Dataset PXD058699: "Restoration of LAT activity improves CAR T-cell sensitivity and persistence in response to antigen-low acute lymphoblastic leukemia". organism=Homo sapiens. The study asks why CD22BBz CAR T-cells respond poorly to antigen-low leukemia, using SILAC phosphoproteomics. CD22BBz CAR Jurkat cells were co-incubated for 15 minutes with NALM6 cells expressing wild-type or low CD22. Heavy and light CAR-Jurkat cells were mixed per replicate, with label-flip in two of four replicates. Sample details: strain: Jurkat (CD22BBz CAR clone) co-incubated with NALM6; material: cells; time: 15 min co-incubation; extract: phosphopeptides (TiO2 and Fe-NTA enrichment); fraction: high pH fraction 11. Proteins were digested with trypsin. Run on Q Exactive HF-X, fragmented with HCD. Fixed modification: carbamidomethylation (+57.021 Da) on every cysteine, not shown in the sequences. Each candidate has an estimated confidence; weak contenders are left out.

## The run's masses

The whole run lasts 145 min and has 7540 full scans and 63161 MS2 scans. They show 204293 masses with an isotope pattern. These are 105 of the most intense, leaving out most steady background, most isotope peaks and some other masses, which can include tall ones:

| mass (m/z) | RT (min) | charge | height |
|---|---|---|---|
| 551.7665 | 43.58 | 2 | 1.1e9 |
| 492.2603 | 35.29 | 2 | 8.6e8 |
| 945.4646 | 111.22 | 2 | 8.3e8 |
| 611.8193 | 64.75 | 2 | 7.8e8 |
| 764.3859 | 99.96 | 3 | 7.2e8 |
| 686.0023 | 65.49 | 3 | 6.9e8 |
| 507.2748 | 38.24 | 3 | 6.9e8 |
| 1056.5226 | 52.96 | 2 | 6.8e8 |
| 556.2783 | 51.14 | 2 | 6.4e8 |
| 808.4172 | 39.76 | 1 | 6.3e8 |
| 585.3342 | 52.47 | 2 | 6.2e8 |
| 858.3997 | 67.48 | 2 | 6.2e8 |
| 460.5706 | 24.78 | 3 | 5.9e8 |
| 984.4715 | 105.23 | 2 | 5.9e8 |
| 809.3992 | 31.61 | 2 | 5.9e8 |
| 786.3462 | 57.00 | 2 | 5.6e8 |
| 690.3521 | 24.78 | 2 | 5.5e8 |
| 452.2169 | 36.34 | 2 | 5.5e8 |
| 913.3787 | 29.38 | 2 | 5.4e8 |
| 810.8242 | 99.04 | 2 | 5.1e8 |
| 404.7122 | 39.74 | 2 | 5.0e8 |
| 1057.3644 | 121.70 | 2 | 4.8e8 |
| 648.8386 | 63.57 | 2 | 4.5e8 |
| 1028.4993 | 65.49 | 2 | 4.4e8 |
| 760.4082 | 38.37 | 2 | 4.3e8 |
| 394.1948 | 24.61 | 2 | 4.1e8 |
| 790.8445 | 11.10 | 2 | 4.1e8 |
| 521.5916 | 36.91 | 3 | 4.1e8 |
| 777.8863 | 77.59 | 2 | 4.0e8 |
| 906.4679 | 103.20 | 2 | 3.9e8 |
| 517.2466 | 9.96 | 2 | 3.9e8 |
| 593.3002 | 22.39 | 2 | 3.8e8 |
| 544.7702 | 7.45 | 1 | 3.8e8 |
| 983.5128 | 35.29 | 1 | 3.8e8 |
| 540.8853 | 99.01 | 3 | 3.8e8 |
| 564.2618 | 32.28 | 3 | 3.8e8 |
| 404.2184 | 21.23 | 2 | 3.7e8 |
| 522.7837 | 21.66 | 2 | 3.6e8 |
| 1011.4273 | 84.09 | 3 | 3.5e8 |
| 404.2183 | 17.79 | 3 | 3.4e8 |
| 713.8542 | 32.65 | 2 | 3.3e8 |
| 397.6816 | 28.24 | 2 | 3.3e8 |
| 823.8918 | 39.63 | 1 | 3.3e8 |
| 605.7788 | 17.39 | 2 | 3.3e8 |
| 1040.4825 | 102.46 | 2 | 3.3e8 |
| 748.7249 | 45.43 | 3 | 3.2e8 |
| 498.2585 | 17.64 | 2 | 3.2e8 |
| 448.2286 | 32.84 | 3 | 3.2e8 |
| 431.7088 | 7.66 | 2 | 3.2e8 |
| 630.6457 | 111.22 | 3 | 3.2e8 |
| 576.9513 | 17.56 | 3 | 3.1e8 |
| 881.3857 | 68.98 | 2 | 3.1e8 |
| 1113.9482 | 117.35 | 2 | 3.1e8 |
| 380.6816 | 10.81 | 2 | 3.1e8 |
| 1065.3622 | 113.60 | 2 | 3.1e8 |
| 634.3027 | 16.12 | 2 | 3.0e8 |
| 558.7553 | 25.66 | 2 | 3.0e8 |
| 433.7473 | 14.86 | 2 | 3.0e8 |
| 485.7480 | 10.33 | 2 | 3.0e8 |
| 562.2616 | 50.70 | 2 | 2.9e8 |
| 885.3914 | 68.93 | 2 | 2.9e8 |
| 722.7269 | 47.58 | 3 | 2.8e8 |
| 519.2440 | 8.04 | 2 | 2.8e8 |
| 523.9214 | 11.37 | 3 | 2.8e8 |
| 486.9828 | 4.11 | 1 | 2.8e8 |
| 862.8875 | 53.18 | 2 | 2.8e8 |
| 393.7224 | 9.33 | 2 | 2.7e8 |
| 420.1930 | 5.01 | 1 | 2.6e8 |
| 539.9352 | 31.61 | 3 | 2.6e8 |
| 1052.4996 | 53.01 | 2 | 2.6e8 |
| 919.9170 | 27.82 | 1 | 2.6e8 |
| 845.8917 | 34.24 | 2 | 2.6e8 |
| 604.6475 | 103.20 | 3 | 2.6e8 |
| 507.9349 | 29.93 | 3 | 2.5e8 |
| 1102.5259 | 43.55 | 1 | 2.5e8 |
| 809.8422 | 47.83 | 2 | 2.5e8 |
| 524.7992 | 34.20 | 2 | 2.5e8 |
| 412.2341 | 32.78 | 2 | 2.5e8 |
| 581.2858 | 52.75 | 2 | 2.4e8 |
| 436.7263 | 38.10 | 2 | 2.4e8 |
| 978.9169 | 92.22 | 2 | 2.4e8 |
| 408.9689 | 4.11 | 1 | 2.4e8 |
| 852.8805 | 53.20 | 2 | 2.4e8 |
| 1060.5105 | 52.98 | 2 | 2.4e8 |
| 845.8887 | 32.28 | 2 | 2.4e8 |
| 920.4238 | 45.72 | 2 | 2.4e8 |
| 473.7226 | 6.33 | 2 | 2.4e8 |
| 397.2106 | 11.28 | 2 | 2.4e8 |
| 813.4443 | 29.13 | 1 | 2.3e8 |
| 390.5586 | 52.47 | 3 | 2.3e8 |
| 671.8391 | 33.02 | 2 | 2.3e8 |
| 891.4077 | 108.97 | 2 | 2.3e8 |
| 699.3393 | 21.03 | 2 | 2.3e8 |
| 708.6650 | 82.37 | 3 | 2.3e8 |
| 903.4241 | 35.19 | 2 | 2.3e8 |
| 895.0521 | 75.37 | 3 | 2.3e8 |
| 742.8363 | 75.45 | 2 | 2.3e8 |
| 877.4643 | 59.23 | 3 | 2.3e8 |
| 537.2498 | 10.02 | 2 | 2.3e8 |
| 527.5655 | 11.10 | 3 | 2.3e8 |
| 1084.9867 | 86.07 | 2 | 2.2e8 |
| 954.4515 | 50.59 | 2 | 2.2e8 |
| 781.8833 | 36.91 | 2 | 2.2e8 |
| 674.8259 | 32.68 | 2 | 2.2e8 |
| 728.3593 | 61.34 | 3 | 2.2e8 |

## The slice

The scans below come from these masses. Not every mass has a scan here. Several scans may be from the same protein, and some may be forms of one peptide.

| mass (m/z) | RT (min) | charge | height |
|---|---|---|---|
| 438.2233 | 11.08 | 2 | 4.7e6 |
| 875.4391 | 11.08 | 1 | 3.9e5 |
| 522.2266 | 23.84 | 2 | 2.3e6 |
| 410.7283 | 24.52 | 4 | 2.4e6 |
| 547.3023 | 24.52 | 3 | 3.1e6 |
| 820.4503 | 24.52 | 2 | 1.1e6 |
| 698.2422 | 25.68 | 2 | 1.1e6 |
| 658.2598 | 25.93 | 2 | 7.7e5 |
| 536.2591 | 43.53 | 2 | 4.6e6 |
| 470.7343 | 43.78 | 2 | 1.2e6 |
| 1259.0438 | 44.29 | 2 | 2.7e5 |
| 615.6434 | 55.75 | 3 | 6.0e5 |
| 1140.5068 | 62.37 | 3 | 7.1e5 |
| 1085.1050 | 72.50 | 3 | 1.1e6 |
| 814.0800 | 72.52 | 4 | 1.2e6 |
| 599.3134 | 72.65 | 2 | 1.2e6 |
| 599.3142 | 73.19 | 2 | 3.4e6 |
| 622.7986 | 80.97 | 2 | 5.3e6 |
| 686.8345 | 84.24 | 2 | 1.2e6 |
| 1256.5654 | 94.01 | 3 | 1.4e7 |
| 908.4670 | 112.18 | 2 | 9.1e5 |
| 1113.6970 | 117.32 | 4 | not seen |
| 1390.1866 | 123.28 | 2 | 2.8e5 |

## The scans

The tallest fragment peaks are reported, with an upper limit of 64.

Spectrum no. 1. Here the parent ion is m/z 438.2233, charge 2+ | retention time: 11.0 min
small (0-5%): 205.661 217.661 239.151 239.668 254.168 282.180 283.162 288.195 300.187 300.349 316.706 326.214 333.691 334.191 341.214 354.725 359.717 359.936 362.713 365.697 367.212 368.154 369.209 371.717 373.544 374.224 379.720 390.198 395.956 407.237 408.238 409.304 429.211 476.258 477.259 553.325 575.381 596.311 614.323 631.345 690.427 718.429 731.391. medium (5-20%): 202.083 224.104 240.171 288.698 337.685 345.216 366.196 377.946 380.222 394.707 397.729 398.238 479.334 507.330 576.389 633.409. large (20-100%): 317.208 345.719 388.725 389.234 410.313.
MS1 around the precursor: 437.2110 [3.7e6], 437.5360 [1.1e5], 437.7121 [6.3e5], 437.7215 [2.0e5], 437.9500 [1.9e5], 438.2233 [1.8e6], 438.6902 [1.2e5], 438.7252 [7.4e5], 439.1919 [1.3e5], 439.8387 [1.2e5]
Peak identities: [(410.31, "y3 +PK[+4.0251]R[+6.0201]"), (337.69, "y5 2+ +PS[+79.9663]"), (731.39, "y6 +G"), (366.20, "y6 2+"), (394.71, "y7 2+ +G"), (202.08, "b3 +SGG"), (479.33, "y4-H3PO4"), (240.17, "y4-H3PO4 2+"), (576.39, "y5-H3PO4"), (288.70, "y5-H3PO4 2+"), (633.41, "y6-H3PO4"), (317.21, "y6-H3PO4 2+"), (690.43, "y7-H3PO4"), (345.72, "y7-H3PO4 2+"), (368.15, "b5-H3PO4"), (389.23, "p-H3PO4 2+")]
Peptide matches:
#1 SGGPS[+79.9663]PK[+4.0251]R[+6.0201]	99%
Protein: RNA binding motif protein, X-linked-like-1 (RBMXL1, Q96E39)

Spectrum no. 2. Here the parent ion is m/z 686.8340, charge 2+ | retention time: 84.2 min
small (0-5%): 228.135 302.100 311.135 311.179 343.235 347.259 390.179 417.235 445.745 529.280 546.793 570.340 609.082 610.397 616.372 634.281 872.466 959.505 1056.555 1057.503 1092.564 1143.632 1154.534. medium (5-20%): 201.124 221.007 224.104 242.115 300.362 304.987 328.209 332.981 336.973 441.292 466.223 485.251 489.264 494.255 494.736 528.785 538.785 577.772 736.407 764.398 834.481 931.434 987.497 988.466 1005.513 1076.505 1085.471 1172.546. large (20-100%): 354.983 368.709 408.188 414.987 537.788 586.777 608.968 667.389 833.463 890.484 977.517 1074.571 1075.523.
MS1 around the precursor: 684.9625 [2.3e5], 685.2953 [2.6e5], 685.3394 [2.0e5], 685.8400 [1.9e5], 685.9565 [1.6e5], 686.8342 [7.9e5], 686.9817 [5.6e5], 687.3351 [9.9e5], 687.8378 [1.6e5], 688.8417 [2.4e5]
Peak identities: [(328.21, "y2 +FR[+6.0201]"), (441.29, "y3 +I"), (570.34, "y4 +E"), (667.39, "y5 +P"), (931.43, "y7 +PS[+79.9663]"), (466.22, "y7 2+"), (988.47, "y8 +G"), (494.74, "y8 2+"), (1172.55, "y10 +PS"), (586.78, "y10 2+"), (201.12, "b2 +SL"), (311.18, "y2-NH3"), (736.41, "y6-H3PO4"), (368.71, "y6-H3PO4 2+"), (833.46, "y7-H3PO4"), (417.24, "y7-H3PO4 2+"), (890.48, "y8-H3PO4"), (445.75, "y8-H3PO4 2+"), (977.52, "y9-H3PO4"), (489.26, "y9-H3PO4 2+"), (1074.57, "y10-H3PO4"), (1154.53, "y10-H2O"), (537.79, "y10-H3PO4 2+"), (577.77, "y10-H2O 2+"), (224.10, "internal PSG-H2O"), (242.12, "internal PSG")]
Peptide matches:
#1 SLPSGPS[+79.9663]PEIFR[+6.0201]	99%
Protein: Tubulin epsilon and delta complex protein 1 (TEDC1, Q86SX3)

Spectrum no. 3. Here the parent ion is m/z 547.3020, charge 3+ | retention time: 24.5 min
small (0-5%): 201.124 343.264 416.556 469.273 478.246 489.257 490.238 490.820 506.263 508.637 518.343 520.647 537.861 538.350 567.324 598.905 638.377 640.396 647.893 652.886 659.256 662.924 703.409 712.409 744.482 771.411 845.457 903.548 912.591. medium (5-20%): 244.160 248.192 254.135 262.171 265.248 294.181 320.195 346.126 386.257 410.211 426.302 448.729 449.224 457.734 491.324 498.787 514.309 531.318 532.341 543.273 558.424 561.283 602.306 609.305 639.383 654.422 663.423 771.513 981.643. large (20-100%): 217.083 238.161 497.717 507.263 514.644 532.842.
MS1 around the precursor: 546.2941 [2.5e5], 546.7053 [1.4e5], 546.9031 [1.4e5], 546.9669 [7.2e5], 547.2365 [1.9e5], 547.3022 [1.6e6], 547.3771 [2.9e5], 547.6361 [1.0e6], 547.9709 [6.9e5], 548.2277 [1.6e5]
Peak identities: [(238.16, "y2 +GR[+6.0201]"), (410.21, "y4 +GD"), (507.26, "y5 +P"), (254.14, "y5 2+"), (639.38, "y6 +K[+4.0251]"), (320.20, "y6 2+"), (386.26, "y7 2+ +K[+4.0251]"), (981.64, "y9 +PI"), (491.32, "y9 2+"), (647.89, "y11 2+ +K[+4.0251]T[+79.9663]"), (712.41, "y12 2+ +E"), (217.08, "b2 +SE"), (346.13, "b3 +E"), (478.25, "b4 +K[+4.0251]"), (659.26, "b5 +T[+79.9663]"), (567.32, "b9 2+"), (489.26, "y5-H2O"), (490.24, "y5-NH3"), (532.84, "y10-H3PO4 2+"), (598.91, "y11-H3PO4 2+"), (663.42, "y12-H3PO4 2+"), (703.41, "y12-H2O 2+"), (561.28, "b5-H3PO4"), (903.55, "b8-H3PO4"), (652.89, "b12-H3PO4 2+"), (514.64, "p-H3PO4 3+"), (244.16, "internal EK[+4.0251]-H2O"), (262.17, "internal EK[+4.0251]"), (265.25, "internal K[+4.0251]K[+4.0251]"), (343.26, "internal PIK[+4.0251]")]
Peptide matches:
#1 SEEK[+4.0251]T[+79.9663]PIK[+4.0251]K[+4.0251]PGDGR[+6.0201]	99%
Protein: Double-stranded RNA-binding protein Staufen homolog 1 (STAU1, O95793)

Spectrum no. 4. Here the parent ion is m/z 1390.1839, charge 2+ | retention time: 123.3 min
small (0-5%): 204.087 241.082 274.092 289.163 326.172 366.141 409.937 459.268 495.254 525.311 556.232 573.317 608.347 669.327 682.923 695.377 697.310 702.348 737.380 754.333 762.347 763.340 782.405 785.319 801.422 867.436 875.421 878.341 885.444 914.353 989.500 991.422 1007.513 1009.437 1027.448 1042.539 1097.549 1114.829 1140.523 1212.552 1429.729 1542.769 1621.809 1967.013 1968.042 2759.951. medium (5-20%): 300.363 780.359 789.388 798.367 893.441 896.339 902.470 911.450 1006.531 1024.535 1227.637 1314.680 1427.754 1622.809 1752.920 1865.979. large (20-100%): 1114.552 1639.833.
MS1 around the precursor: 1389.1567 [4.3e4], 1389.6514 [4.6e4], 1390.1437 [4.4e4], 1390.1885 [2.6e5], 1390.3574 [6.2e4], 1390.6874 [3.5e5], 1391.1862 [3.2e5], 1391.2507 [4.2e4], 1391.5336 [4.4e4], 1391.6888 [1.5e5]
Peak identities: [(289.16, "y3 +GGR"), (459.27, "y5 +GL"), (573.32, "y6 +N"), (702.35, "y7 +E"), (789.39, "y8 +S"), (902.47, "y9 +L"), (1114.55, "y11 +PD"), (1227.64, "y12 +L"), (1314.68, "y13 +S"), (1427.75, "y14 +L"), (1542.77, "y15 +D"), (1639.83, "y16 +P"), (1752.92, "y17 +L"), (914.35, "b8"), (1027.45, "b9 +L"), (1140.52, "b10 +L"), (885.44, "y9-NH3"), (1621.81, "y16-H2O"), (1622.81, "y16-NH3"), (896.34, "b8-H2O"), (1009.44, "b9-H2O"), (1042.54, "b10-H3PO4"), (326.17, "internal LPD")]
Peptide matches:
#1 EISS[+79.9663]TSQTLLPDLSLPDLSENGLGGR	30%
#2 EISSTS[+79.9663]QTLLPDLSLPDLSENGLGGR	30%
#3 EIS[+79.9663]STSQTLLPDLSLPDLSENGLGGR	25%
#4 EISST[+79.9663]SQTLLPDLSLPDLSENGLGGR	15%
Protein: Prostaglandin E2 receptor EP4 subtype (PTGER4, P35408)

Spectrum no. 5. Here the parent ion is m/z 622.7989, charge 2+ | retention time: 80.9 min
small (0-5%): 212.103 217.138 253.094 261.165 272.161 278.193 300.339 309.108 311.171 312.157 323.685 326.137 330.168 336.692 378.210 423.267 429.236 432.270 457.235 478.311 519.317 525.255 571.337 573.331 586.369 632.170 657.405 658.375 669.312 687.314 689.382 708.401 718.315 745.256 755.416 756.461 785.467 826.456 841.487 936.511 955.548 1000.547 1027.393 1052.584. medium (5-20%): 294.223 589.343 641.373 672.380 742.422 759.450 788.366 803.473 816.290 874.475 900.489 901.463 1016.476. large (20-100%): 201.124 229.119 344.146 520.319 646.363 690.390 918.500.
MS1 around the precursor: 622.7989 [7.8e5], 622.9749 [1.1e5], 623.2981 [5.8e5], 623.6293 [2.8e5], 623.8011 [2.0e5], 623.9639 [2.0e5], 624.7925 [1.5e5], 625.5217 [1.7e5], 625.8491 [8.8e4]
Peak identities: [(294.22, "y2 +LR[+6.0201]"), (423.27, "y3 +E"), (520.32, "y4 +P"), (687.31, "y5 +S[+79.9663]"), (788.37, "y6 +T"), (1016.48, "y8 +DI"), (229.12, "b2 +DL"), (344.15, "b3 +D"), (457.24, "b4 +I"), (589.34, "y5-H3PO4"), (669.31, "y5-H2O"), (690.39, "y6-H3PO4"), (803.47, "y7-H3PO4"), (918.50, "y8-H3PO4"), (326.14, "b3-H2O"), (201.12, "a2"), (429.24, "a4"), (312.16, "internal DIT-H2O"), (330.17, "internal DIT")]
Peptide matches:
#1 DLDITS[+79.9663]PELR[+6.0201]	99%
Protein: E3 ubiquitin-protein ligase TRIM21 (TRIM21, P19474)

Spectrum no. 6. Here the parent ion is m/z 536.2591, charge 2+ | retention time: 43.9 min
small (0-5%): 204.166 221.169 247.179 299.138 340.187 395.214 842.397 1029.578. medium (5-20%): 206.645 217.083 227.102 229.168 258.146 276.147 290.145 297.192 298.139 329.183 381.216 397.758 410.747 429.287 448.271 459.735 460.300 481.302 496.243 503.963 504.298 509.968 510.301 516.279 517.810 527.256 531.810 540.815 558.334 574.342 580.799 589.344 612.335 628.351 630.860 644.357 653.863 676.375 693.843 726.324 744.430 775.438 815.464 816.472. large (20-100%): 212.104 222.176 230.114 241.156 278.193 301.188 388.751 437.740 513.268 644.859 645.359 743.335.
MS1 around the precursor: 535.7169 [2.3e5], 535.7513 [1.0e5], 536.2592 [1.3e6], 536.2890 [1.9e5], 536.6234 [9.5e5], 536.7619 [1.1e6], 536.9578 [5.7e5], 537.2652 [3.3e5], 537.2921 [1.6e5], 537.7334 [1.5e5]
Peak identities: no assignments
Peptide matches: not identified

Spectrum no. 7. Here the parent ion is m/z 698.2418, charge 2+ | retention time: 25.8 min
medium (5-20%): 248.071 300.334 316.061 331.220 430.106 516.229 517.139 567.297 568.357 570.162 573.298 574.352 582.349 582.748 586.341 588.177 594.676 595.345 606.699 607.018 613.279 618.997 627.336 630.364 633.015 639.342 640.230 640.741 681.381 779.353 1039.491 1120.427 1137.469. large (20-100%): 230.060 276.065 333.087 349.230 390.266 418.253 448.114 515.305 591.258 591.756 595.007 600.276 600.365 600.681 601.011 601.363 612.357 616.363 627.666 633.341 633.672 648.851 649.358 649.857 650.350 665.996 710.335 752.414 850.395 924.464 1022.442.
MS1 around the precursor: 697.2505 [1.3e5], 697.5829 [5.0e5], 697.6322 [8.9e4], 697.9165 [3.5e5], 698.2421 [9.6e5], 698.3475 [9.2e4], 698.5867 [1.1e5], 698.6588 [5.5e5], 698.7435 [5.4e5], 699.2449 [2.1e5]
Peak identities: [(349.23, "y3 +PAR[+6.0201]"), (516.23, "y4 +S[+79.9663]"), (613.28, "y5 +P"), (710.34, "y6 +P"), (1120.43, "y10"), (276.07, "b2 +CD"), (333.09, "b3 +G"), (448.11, "b4 +D"), (331.22, "y3-H2O"), (418.25, "y4-H3PO4"), (515.31, "y5-H3PO4"), (612.36, "y6-H3PO4"), (779.35, "y7-H3PO4"), (850.40, "y8-H3PO4"), (1022.44, "y10-H3PO4"), (1137.47, "y11-H3PO4"), (430.11, "b4-H2O"), (588.18, "b6-H3PO4"), (248.07, "a2")]
Peptide matches:
#1 CDGDAS[+79.9663]PPS[+79.9663]PAR[+6.0201]	99%
Protein: Histone RNA hairpin-binding protein (SLBP, Q14493)

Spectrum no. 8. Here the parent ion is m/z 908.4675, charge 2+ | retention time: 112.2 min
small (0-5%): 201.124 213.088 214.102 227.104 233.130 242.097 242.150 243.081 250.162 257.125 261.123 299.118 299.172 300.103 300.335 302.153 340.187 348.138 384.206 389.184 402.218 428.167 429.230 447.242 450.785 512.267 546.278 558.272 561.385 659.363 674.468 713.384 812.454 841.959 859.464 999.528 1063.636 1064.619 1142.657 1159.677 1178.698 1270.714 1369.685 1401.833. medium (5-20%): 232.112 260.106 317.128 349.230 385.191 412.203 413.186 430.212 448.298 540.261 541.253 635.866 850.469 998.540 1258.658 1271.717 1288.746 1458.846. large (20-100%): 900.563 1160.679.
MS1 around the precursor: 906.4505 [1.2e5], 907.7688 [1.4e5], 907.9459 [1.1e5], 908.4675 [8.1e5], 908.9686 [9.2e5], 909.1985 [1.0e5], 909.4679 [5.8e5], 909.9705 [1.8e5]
Peak identities: [(348.14, "y2 +S[+79.9663]R[+6.0201]"), (546.28, "y4 +VV"), (659.36, "y5 +L"), (998.54, "y8 +PEI"), (1258.66, "y10 +PY"), (260.11, "b2 +QM"), (317.13, "b3 +G"), (430.21, "b4 +L"), (558.27, "b5 +Q"), (250.16, "y2-H3PO4"), (349.23, "y3-H3PO4"), (448.30, "y4-H3PO4"), (561.39, "y5-H3PO4"), (674.47, "y6-H3PO4"), (900.56, "y8-H3PO4"), (450.79, "y8-H3PO4 2+"), (1063.64, "y9-H3PO4"), (1160.68, "y10-H3PO4"), (1288.75, "y11-H3PO4"), (1369.69, "y11-NH3"), (1401.83, "y12-H3PO4"), (1458.85, "y13-H3PO4"), (242.10, "b2-H2O"), (243.08, "b2-NH3"), (299.12, "b3-H2O"), (300.10, "b3-NH3"), (412.20, "b4-H2O"), (413.19, "b4-NH3"), (540.26, "b5-H2O"), (232.11, "a2"), (402.22, "a4"), (227.10, "internal PE"), (233.13, "internal PY-CO"), (242.15, "internal LQ"), (261.12, "internal PY"), (299.17, "internal GLQ"), (302.15, "internal MGL"), (340.19, "internal PEI"), (389.18, "internal QPY"), (713.38, "internal PYPEIL")]
Peptide matches:
#1 QMGLQPYPEILVVS[+79.9663]R[+6.0201]	99%
Protein: Receptor-interacting serine/threonine-protein kinase 2 (RIPK2, O43353)

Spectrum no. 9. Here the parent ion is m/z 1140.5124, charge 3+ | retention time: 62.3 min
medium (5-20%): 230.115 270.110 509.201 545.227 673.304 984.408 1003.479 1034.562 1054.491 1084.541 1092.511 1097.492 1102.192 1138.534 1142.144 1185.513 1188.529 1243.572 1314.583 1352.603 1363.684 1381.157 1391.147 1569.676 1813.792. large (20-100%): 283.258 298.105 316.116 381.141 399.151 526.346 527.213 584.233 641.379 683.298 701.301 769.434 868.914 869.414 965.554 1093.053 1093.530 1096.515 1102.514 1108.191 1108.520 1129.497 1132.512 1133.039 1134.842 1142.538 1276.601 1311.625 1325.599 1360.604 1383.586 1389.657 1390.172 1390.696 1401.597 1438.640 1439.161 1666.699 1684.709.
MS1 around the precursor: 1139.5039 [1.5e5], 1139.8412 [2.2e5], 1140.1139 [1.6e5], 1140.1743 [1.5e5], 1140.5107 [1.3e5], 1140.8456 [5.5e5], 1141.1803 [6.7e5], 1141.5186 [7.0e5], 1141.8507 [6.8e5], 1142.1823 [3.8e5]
Peak identities: [(1097.49, "y30 3+"), (316.12, "b3 +EGE"), (545.23, "b5 +TQ"), (701.30, "b7 +GV"), (1185.51, "b11"), (1314.58, "b12 +E"), (1401.60, "b13 +S"), (1569.68, "b15 +PA"), (1684.71, "b16 +D"), (230.12, "y4-H2O 2+"), (298.11, "b3-H2O"), (399.15, "b4-H2O"), (527.21, "b5-H2O"), (584.23, "b6-H2O"), (683.30, "b7-H2O"), (1383.59, "b13-H2O"), (1666.70, "b16-H2O"), (1813.79, "b17-H2O"), (1134.84, "p-NH3 3+")]
Peptide matches:
#1 EGETQGVAFEHESPADFQNSQSPVQDQDKSQ	90%
Protein: RNA-binding protein 6 (RBM6, P78332)

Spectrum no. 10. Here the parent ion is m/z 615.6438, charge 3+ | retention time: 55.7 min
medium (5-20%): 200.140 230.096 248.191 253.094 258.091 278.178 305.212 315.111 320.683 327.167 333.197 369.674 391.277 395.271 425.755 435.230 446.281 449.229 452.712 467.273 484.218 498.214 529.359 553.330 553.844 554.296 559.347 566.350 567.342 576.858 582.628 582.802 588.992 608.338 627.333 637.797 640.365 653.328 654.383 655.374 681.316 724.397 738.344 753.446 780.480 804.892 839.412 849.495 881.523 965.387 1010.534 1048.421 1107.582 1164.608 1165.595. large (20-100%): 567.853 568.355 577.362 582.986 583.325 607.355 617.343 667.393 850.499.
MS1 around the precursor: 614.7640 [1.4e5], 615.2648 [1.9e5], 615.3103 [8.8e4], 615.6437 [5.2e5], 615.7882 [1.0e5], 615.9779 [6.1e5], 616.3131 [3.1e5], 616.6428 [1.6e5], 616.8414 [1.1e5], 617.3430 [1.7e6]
Peak identities: [(248.19, "y2 +PK[+4.0251]"), (305.21, "y3 +G"), (553.33, "y5 +TF"), (654.38, "y6 +T"), (753.45, "y7 +V"), (850.50, "y8 +P"), (425.76, "y8 2+"), (1010.53, "y9 +C"), (1107.58, "y10 +P"), (554.30, "y10 2+"), (1164.61, "y11 +G"), (582.80, "y11 2+"), (681.32, "b5"), (738.34, "b6 +G"), (369.67, "b6 2+"), (498.21, "b8 2+ +PC"), (333.20, "b3-H3PO4"), (446.28, "b4-H3PO4"), (640.37, "b6-H3PO4"), (320.68, "b6-H3PO4 2+"), (449.23, "b8-H3PO4 2+"), (637.80, "b11-H2O 2+"), (653.33, "a5"), (582.99, "p-H3PO4 3+"), (315.11, "internal GPC"), (583.33, "p-H3PO4 3+ iso1")]
Peptide matches:
#1 TR[+6.0201]S[+79.9663]LHGPCPVTTFGPK[+4.0251]	65%
#2 T[+79.9663]R[+6.0201]SLHGPCPVTTFGPK[+4.0251]	30%
Protein: NAD kinase (NADK, O95544)

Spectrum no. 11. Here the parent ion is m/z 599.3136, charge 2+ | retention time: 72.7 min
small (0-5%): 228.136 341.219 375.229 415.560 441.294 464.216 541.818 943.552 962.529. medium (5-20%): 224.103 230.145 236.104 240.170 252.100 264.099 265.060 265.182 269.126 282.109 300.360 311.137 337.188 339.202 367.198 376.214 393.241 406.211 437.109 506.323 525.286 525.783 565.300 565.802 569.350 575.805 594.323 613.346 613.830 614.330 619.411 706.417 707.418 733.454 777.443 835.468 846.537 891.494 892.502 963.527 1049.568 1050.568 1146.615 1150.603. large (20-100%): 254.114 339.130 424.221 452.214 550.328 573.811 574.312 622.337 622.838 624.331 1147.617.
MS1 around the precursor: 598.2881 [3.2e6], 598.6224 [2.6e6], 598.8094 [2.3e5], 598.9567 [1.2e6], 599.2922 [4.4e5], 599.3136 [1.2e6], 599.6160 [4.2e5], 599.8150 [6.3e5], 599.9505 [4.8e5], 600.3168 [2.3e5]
Peak identities: [(265.18, "y2 +NK[+4.0251]"), (393.24, "y3 +Q"), (506.32, "y4 +L"), (619.41, "y5 +L"), (733.45, "y6 +N"), (846.54, "y7 +L"), (265.06, "b2 +S[+79.9663]P"), (375.23, "y3-H2O"), (376.21, "y3-NH3"), (254.11, "b3-H3PO4"), (367.20, "b4-H3PO4"), (594.32, "b6-H3PO4"), (707.42, "b7-H3PO4"), (835.47, "b8-H3PO4"), (550.33, "p-H3PO4 2+"), (341.22, "internal LNL")]
Peptide matches:
#1 S[+79.9663]PSLNLLQNK[+4.0251]	90%
#2 SPS[+79.9663]LNLLQNK[+4.0251]	5%
Protein: Receptor-interacting serine/threonine-protein kinase 2 (RIPK2, O43353)

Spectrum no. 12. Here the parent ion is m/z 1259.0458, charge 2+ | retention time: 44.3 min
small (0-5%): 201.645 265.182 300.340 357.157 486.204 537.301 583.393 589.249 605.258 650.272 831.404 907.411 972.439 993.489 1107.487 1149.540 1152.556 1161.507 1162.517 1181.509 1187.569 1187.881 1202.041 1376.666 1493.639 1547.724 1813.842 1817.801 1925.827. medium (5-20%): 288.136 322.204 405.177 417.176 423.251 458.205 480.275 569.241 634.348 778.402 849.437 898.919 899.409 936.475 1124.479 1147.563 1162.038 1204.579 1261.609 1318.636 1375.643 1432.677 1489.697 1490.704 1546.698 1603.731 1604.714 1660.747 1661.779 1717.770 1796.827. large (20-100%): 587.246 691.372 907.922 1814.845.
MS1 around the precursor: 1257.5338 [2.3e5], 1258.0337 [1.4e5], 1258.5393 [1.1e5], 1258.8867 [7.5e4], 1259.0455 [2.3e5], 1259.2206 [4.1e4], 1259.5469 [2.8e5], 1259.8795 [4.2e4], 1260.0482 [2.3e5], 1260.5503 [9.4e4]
Peak identities: [(265.18, "y3 +GGK[+4.0251]"), (322.20, "y4 +G"), (423.25, "y5 +T"), (480.28, "y6 +G"), (537.30, "y7 +G"), (634.35, "y8 +P"), (691.37, "y9 +G"), (778.40, "y10 +S"), (849.44, "y11 +A"), (936.48, "y12 +S"), (993.49, "y13 +G"), (1147.56, "y15 +PG"), (1204.58, "y16 +G"), (1261.61, "y17 +G"), (1318.64, "y18 +G"), (1375.64, "y19 +G"), (1432.68, "y20 +G"), (1489.70, "y21 +G"), (1546.70, "y22 +G"), (1603.73, "y23 +G"), (1660.75, "y24 +G"), (1717.77, "y25 +G"), (1814.85, "y26 +P"), (907.92, "y26 2+"), (972.44, "y27 2+ +E"), (1187.57, "y16-NH3"), (1796.83, "y26-H2O"), (898.92, "y26-H2O 2+"), (899.41, "y26-NH3 2+"), (1925.83, "y27-H2O"), (405.18, "b4-H3PO4"), (605.26, "b6-H3PO4"), (1490.70, "y21 iso1")]
Peptide matches:
#1 TSS[+79.9663]FAEPGGGGGGGGGGPGGSASGPGGTGGGK[+4.0251]	40%
#2 TS[+79.9663]SFAEPGGGGGGGGGGPGGSASGPGGTGGGK[+4.0251]	35%
#3 T[+79.9663]SSFAEPGGGGGGGGGGPGGSASGPGGTGGGK[+4.0251]	15%
Protein: Glycogen synthase kinase-3 alpha (GSK3A, P49840)

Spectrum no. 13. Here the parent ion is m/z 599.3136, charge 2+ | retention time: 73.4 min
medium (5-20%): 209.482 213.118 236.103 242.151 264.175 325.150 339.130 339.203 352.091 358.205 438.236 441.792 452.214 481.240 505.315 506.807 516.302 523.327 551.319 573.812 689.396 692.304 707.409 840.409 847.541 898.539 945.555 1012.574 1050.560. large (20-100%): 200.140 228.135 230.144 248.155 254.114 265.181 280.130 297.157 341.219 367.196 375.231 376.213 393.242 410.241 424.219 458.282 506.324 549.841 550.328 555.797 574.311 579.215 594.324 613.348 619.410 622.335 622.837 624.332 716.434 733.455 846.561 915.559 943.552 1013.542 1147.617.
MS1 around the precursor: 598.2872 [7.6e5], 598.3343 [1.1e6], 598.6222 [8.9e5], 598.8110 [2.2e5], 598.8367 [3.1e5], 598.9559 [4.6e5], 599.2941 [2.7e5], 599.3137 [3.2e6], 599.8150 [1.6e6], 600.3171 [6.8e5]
The same precursor as scan 11. A modification may sit on another residue here, which would move the fragments between the two sites. Shared peaks include scan 11's y2, y3, y4, y5 and y6.
Peak identities: [(265.18, "y2 +NK[+4.0251]"), (393.24, "y3 +Q"), (506.32, "y4 +L"), (619.41, "y5 +L"), (733.46, "y6 +N"), (1013.54, "y8 +S[+79.9663]L"), (555.80, "y9 2+ +P"), (352.09, "b3 +SPS[+79.9663]"), (579.22, "b5 +LN"), (692.30, "b6 +L"), (248.16, "y2-NH3"), (375.23, "y3-H2O"), (376.21, "y3-NH3"), (716.43, "y6-NH3"), (915.56, "y8-H3PO4"), (458.28, "y8-H3PO4 2+"), (506.81, "y9-H3PO4 2+"), (254.11, "b3-H3PO4"), (367.20, "b4-H3PO4"), (481.24, "b5-H3PO4"), (594.32, "b6-H3PO4"), (707.41, "b7-H3PO4"), (550.33, "p-H3PO4 2+"), (200.14, "internal LN-CO"), (228.14, "internal LN"), (242.15, "internal LQ"), (341.22, "internal LNL")]
Peptide matches:
#1 SPS[+79.9663]LNLLQNK[+4.0251]	99%
Protein: Receptor-interacting serine/threonine-protein kinase 2 (RIPK2, O43353)

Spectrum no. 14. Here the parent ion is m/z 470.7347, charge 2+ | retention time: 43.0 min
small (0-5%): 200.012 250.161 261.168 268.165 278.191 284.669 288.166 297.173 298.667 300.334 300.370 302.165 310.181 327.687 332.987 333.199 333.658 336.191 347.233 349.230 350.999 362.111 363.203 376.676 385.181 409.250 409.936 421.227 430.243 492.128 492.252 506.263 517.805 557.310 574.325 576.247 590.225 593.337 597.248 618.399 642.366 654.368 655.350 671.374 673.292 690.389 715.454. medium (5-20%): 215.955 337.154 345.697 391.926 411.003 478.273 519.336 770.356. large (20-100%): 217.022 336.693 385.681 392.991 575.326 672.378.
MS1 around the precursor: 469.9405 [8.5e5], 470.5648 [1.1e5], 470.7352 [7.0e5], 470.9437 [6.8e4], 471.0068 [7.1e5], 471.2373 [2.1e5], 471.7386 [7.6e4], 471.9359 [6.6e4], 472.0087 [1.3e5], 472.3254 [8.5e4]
Peak identities: [(310.18, "y2 +ER[+6.0201]"), (409.25, "y3 +V"), (576.25, "y4 +S[+79.9663]"), (673.29, "y5 +P"), (337.15, "y5 2+"), (770.36, "y6 +P"), (385.68, "y6 2+"), (268.17, "b3 +GLP"), (478.27, "y4-H3PO4"), (575.33, "y5-H3PO4"), (288.17, "y5-H3PO4 2+"), (672.38, "y6-H3PO4"), (336.69, "y6-H3PO4 2+"), (376.68, "y6-H2O 2+"), (362.11, "internal PPS[+79.9663]"), (590.23, "internal PPS[+79.9663]VE")]
Peptide matches:
#1 GLPPS[+79.9663]VER[+6.0201]	99%
Protein: RNA binding motif protein, X-linked-like-1 (RBMXL1, Q96E39)

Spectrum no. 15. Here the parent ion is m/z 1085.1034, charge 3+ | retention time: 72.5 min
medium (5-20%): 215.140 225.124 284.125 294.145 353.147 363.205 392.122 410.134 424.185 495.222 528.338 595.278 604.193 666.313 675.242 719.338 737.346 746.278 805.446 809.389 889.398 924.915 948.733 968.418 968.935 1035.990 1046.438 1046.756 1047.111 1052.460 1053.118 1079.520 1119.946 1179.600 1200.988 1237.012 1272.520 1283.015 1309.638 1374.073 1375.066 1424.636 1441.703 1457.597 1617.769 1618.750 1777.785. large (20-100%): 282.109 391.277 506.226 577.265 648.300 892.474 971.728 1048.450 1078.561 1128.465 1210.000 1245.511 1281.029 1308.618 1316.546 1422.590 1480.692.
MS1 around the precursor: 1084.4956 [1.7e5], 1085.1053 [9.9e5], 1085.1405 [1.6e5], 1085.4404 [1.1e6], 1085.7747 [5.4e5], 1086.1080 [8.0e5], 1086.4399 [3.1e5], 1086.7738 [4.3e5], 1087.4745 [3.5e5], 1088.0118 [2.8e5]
Peak identities: [(391.28, "y3 +PIR[+6.0201]"), (528.34, "y4 +H"), (805.45, "y6 +YN"), (892.47, "y7 +S"), (1078.56, "y8 +W"), (1179.60, "y9 +T"), (1480.69, "y12 +GDE"), (1617.77, "y13 +H"), (809.39, "y13 2+"), (1777.79, "y14 +C"), (889.40, "y14 2+"), (924.92, "y15 2+ +A"), (968.42, "y16 2+ +S"), (1048.45, "y17 2+ +C"), (1128.47, "y18 2+ +C"), (1210.00, "y19 2+ +Y"), (1245.51, "y20 2+ +A"), (1281.03, "y21 2+ +A"), (1316.55, "y22 2+ +A"), (1374.07, "y23 2+ +D"), (1422.59, "y24 2+ +P"), (948.73, "y24 3+"), (410.13, "b3 +ELS[+79.9663]"), (1119.95, "y18-NH3 2+"), (1200.99, "y19-H2O 2+"), (1237.01, "y20-NH3 2+"), (1272.52, "y21-NH3 2+"), (225.12, "b2-H2O"), (392.12, "b3-H2O"), (604.19, "b5-H2O"), (595.28, "b6-H3PO4"), (675.24, "b6-H2O"), (666.31, "b7-H3PO4"), (746.28, "b7-H2O"), (737.35, "b8-H3PO4"), (215.14, "a2"), (1052.46, "p-H3PO4 3+"), (284.13, "internal PDA")]
Peptide matches:
#1 ELS[+79.9663]PDAAAYCCSACHGDETWSYNHPIR[+6.0201]	99%
Protein: NAD kinase (NADK, O95544)

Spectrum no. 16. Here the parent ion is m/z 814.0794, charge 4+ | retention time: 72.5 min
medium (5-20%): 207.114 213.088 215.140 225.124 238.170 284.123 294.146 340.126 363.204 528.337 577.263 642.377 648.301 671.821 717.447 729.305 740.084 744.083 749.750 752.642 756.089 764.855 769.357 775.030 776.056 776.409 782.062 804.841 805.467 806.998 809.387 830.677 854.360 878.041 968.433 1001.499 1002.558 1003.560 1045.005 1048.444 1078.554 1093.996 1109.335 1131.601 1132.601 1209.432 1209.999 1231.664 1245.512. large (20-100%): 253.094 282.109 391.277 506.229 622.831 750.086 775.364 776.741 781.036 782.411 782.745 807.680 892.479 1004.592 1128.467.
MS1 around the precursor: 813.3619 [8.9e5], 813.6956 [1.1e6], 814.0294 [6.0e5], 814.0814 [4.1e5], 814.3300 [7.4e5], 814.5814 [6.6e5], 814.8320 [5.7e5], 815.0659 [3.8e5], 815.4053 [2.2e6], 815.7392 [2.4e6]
Same neutral mass as scan 15, in a different charge state and at about the same time. Shared peaks include scan 15's y7, y8, y13 2+, y16 2+, y17 2+, y18 2+, y19 2+ and y20 2+.
Peak identities: [(391.28, "y3 +PIR[+6.0201]"), (528.34, "y4 +H"), (642.38, "y5 +N"), (892.48, "y7 +SY"), (1078.55, "y8 +W"), (809.39, "y13 2+"), (968.43, "y16 2+ +SAC"), (1048.44, "y17 2+ +C"), (1128.47, "y18 2+ +C"), (752.64, "y18 3+"), (1210.00, "y19 2+ +Y"), (807.00, "y19 3+"), (1245.51, "y20 2+ +A"), (830.68, "y20 3+"), (854.36, "y21 3+ +A"), (878.04, "y22 3+ +A"), (225.12, "b2-H2O"), (215.14, "a2"), (284.12, "internal PDA")]
Peptide matches:
#1 ELS[+79.9663]PDAAAYCCSACHGDETWSYNHPIR[+6.0201]	99%
Protein: NAD kinase (NADK, O95544)

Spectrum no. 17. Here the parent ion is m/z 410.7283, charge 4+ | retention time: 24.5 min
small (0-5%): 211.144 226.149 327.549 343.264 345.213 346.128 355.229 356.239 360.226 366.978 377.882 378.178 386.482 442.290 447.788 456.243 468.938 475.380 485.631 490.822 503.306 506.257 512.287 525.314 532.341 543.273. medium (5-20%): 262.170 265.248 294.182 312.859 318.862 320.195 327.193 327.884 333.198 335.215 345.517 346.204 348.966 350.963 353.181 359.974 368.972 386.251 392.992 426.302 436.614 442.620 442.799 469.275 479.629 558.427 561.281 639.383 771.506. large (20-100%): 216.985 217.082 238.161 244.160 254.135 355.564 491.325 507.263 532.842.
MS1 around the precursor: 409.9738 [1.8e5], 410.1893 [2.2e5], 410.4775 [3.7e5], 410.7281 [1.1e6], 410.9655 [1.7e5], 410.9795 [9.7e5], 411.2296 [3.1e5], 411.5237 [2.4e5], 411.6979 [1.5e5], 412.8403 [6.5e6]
Same neutral mass as scan 3, at another charge and at about the same time. Shared peaks include scan 3's b3, y2, y5, y5 2+, y6, y6 2+, y7 2+ and y9 2+.
Peak identities: [(238.16, "y2 +GR[+6.0201]"), (507.26, "y5 +PGD"), (254.14, "y5 2+"), (639.38, "y6 +K[+4.0251]"), (320.20, "y6 2+"), (771.51, "y7 +K[+4.0251]"), (386.25, "y7 2+"), (442.80, "y8 2+ +I"), (491.33, "y9 2+ +P"), (327.88, "y9 3+"), (217.08, "b2 +SE"), (346.13, "b3 +E"), (532.84, "y10-H3PO4 2+"), (561.28, "b5-H3PO4"), (211.14, "internal PI"), (244.16, "internal EK[+4.0251]-H2O"), (262.17, "internal EK[+4.0251]"), (265.25, "internal K[+4.0251]K[+4.0251]"), (343.26, "internal PIK[+4.0251]")]
Peptide matches:
#1 SEEK[+4.0251]T[+79.9663]PIK[+4.0251]K[+4.0251]PGDGR[+6.0201]	99%
Protein: Double-stranded RNA-binding protein Staufen homolog 1 (STAU1, O95793)

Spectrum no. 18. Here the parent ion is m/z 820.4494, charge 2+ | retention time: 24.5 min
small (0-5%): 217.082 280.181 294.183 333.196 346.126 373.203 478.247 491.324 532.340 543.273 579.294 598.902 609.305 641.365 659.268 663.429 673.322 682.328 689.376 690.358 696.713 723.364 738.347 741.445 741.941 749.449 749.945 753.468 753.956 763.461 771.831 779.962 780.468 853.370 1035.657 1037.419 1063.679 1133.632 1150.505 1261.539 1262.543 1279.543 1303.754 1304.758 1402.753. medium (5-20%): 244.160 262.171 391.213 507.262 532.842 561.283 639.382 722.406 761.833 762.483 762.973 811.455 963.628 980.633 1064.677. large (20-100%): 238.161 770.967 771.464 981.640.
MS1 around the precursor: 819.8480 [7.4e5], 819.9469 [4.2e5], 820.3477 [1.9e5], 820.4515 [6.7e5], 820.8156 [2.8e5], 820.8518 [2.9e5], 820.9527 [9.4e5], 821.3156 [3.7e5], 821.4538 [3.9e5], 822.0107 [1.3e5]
The same neutral mass as scan 3, in a different charge state and at about the same time. The peaks in common include that scan's b3, b4, b5, y2, y5, y6, y9 and y9 2+.
Peak identities: [(238.16, "y2 +GR[+6.0201]"), (507.26, "y5 +PGD"), (639.38, "y6 +K[+4.0251]"), (981.64, "y9 +PIK[+4.0251]"), (491.32, "y9 2+"), (217.08, "b2 +SE"), (346.13, "b3 +E"), (478.25, "b4 +K[+4.0251]"), (659.27, "b5 +T[+79.9663]"), (1133.63, "b9"), (1402.75, "b12 +PGD"), (963.63, "y9-H2O"), (1064.68, "y10-H3PO4"), (532.84, "y10-H3PO4 2+"), (598.90, "y11-H3PO4 2+"), (663.43, "y12-H3PO4 2+"), (561.28, "b5-H3PO4"), (1035.66, "b9-H3PO4"), (1304.76, "b12-H3PO4"), (771.46, "p-H3PO4 2+"), (811.46, "p-H2O 2+"), (244.16, "internal EK[+4.0251]-H2O"), (262.17, "internal EK[+4.0251]"), (373.20, "internal EEK[+4.0251]-H2O"), (391.21, "internal EEK[+4.0251]")]
Peptide matches:
#1 SEEK[+4.0251]T[+79.9663]PIK[+4.0251]K[+4.0251]PGDGR[+6.0201]	99%
Protein: Double-stranded RNA-binding protein Staufen homolog 1 (STAU1, O95793)

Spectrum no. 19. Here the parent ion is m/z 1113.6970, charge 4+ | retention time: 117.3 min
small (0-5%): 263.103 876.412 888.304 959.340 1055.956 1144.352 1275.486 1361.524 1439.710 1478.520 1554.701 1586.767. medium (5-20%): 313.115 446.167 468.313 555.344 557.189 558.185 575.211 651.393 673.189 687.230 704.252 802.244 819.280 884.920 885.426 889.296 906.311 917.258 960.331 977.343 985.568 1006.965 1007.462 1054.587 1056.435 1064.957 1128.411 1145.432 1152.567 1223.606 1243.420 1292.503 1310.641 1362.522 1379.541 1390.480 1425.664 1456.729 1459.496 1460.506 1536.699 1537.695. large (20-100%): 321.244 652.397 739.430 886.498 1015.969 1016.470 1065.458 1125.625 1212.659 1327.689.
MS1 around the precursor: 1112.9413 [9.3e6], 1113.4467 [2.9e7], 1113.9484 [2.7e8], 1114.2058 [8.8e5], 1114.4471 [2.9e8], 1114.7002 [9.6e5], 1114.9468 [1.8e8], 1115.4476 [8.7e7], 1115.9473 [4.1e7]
Peak identities: no assignments
Peptide matches: unidentified

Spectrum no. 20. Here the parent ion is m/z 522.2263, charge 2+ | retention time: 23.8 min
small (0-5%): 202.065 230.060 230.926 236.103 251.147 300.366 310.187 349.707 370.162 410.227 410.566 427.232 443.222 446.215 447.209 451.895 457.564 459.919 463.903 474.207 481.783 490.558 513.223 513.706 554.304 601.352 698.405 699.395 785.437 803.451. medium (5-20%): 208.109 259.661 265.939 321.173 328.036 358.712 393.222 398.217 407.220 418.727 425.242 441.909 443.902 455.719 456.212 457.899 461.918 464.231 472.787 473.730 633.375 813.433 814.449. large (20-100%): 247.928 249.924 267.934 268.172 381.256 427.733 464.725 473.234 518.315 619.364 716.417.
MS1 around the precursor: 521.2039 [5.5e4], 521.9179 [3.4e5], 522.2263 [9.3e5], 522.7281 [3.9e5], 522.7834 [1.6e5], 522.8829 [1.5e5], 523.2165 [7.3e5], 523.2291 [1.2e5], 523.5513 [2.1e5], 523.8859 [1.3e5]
Peak identities: [(268.17, "y2 +SR[+6.0201]"), (381.26, "y3 +I"), (518.32, "y4 +H"), (259.66, "y4 2+"), (619.36, "y5 +T"), (310.19, "y5 2+"), (716.42, "y6 +P"), (358.71, "y6 2+"), (328.04, "b2 +CS[+79.9663]"), (251.15, "y2-NH3"), (601.35, "y5-H2O"), (698.41, "y6-H2O"), (699.40, "y6-NH3"), (349.71, "y6-H2O 2+"), (785.44, "y7-H3PO4"), (393.22, "y7-H3PO4 2+"), (230.06, "b2-H3PO4"), (473.23, "p-H3PO4 2+"), (513.22, "p-H2O 2+")]
Peptide matches:
#1 CS[+79.9663]PTHISR[+6.0201]	99%
Protein: Phospholipid-transporting ATPase IF (ATP11B, Q9Y2G3)

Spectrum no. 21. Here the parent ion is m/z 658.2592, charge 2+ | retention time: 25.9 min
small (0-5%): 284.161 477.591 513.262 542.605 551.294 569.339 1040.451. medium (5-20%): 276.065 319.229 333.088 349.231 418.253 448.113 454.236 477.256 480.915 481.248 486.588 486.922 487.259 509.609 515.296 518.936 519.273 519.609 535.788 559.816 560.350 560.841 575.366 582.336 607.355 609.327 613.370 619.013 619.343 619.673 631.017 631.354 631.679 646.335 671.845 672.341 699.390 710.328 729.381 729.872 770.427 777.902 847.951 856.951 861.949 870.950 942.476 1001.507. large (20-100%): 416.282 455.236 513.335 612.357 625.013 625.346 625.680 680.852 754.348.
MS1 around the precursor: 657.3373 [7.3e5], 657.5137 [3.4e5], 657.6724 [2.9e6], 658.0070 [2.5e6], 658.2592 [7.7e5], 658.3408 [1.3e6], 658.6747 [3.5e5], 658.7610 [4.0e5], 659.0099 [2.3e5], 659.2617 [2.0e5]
Compared with scan 7, the neutral mass is about 79.97 Da lighter. The peaks in common include that scan's b2, b3, b4, y3 and y6. Moved by the same mass: that scan's y10 to 1040.45.
Peak identities: [(349.23, "y3 +PAR[+6.0201]"), (710.33, "y6 +PPS[+79.9663]"), (1040.45, "y10"), (276.07, "b2 +CD"), (333.09, "b3 +G"), (448.11, "b4 +D"), (418.25, "y4-H3PO4"), (515.30, "y5-H3PO4"), (612.36, "y6-H3PO4"), (699.39, "y7-H3PO4"), (770.43, "y8-H3PO4"), (942.48, "y10-H3PO4")]
Peptide matches:
#1 CDGDASPPS[+79.9663]PAR[+6.0201]	90%
Protein: Histone RNA hairpin-binding protein (SLBP, Q14493)

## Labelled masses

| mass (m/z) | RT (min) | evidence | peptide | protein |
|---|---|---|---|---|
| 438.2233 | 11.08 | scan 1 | SGGPS[+79.9663]PK[+4.0251]R[+6.0201] | RBMXL1 |
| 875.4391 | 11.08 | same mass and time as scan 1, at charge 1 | SGGPS[+79.9663]PK[+4.0251]R[+6.0201] | RBMXL1 |
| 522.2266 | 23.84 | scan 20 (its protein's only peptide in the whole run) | CS[+79.9663]PTHISR[+6.0201] | ATP11B (rests on one peptide) |
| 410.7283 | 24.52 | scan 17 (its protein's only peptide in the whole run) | SEEK[+4.0251]T[+79.9663]PIK[+4.0251]K[+4.0251]PGDGR[+6.0201] | STAU1 (rests on one peptide) |
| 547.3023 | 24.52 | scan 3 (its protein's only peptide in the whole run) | SEEK[+4.0251]T[+79.9663]PIK[+4.0251]K[+4.0251]PGDGR[+6.0201] | STAU1 (rests on one peptide) |
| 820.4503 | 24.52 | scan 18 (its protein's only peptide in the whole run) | SEEK[+4.0251]T[+79.9663]PIK[+4.0251]K[+4.0251]PGDGR[+6.0201] | STAU1 (rests on one peptide) |
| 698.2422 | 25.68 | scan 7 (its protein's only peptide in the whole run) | CDGDAS[+79.9663]PPS[+79.9663]PAR[+6.0201] | SLBP (rests on one peptide) |
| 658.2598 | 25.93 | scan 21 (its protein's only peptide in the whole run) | CDGDASPPS[+79.9663]PAR[+6.0201] | SLBP (rests on one peptide) |
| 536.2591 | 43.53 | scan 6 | no label | - |
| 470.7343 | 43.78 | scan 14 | GLPPS[+79.9663]VER[+6.0201] | RBMXL1 |
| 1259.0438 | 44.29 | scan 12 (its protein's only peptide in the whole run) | TSS[+79.9663]FAEPGGGGGGGGGGPGGSASGPGGTGGGK[+4.0251] (site uncertain) | GSK3A (rests on one peptide) |
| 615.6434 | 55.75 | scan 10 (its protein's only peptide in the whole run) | TR[+6.0201]S[+79.9663]LHGPCPVTTFGPK[+4.0251] (site uncertain) | NADK (rests on one peptide) |
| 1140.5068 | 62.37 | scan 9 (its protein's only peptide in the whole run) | EGETQGVAFEHESPADFQNSQSPVQDQDKSQ | RBM6 (rests on one peptide) |
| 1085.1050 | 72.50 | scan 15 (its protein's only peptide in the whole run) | ELS[+79.9663]PDAAAYCCSACHGDETWSYNHPIR[+6.0201] | NADK (rests on one peptide) |
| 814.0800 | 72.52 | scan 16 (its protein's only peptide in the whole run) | ELS[+79.9663]PDAAAYCCSACHGDETWSYNHPIR[+6.0201] | NADK (rests on one peptide) |
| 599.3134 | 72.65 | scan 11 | S[+79.9663]PSLNLLQNK[+4.0251] (site uncertain) | RIPK2 |
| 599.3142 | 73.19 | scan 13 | SPS[+79.9663]LNLLQNK[+4.0251] | RIPK2 |
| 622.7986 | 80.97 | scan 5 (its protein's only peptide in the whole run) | DLDITS[+79.9663]PELR[+6.0201] | TRIM21 (rests on one peptide) |
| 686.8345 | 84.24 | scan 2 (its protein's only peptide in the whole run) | SLPSGPS[+79.9663]PEIFR[+6.0201] | TEDC1 (rests on one peptide) |
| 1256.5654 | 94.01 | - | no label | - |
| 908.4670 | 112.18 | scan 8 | QMGLQPYPEILVVS[+79.9663]R[+6.0201] | RIPK2 |
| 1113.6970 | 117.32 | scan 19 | no label | - |
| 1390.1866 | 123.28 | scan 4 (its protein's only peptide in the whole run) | EISS[+79.9663]TSQTLLPDLSLPDLSENGLGGR (site uncertain) | PTGER4 (rests on one peptide) |

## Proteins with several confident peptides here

- Scans 1 and 14: 2 peptides of RNA binding motif protein, X-linked-like-1 (RBMXL1, Q96E39). These scans cover residues 157-164 and 347-354 of its 390 residues.
- Scans 8, 11 and 13: 2 peptides of Receptor-interacting serine/threonine-protein kinase 2 (RIPK2, O43353). These scans cover residues 514-538 of its 540 residues.
- Scans 10, 15 and 16: 2 peptides of NAD kinase (NADK, O95544). These scans cover residues 13-39 and 62-77 of its 446 residues.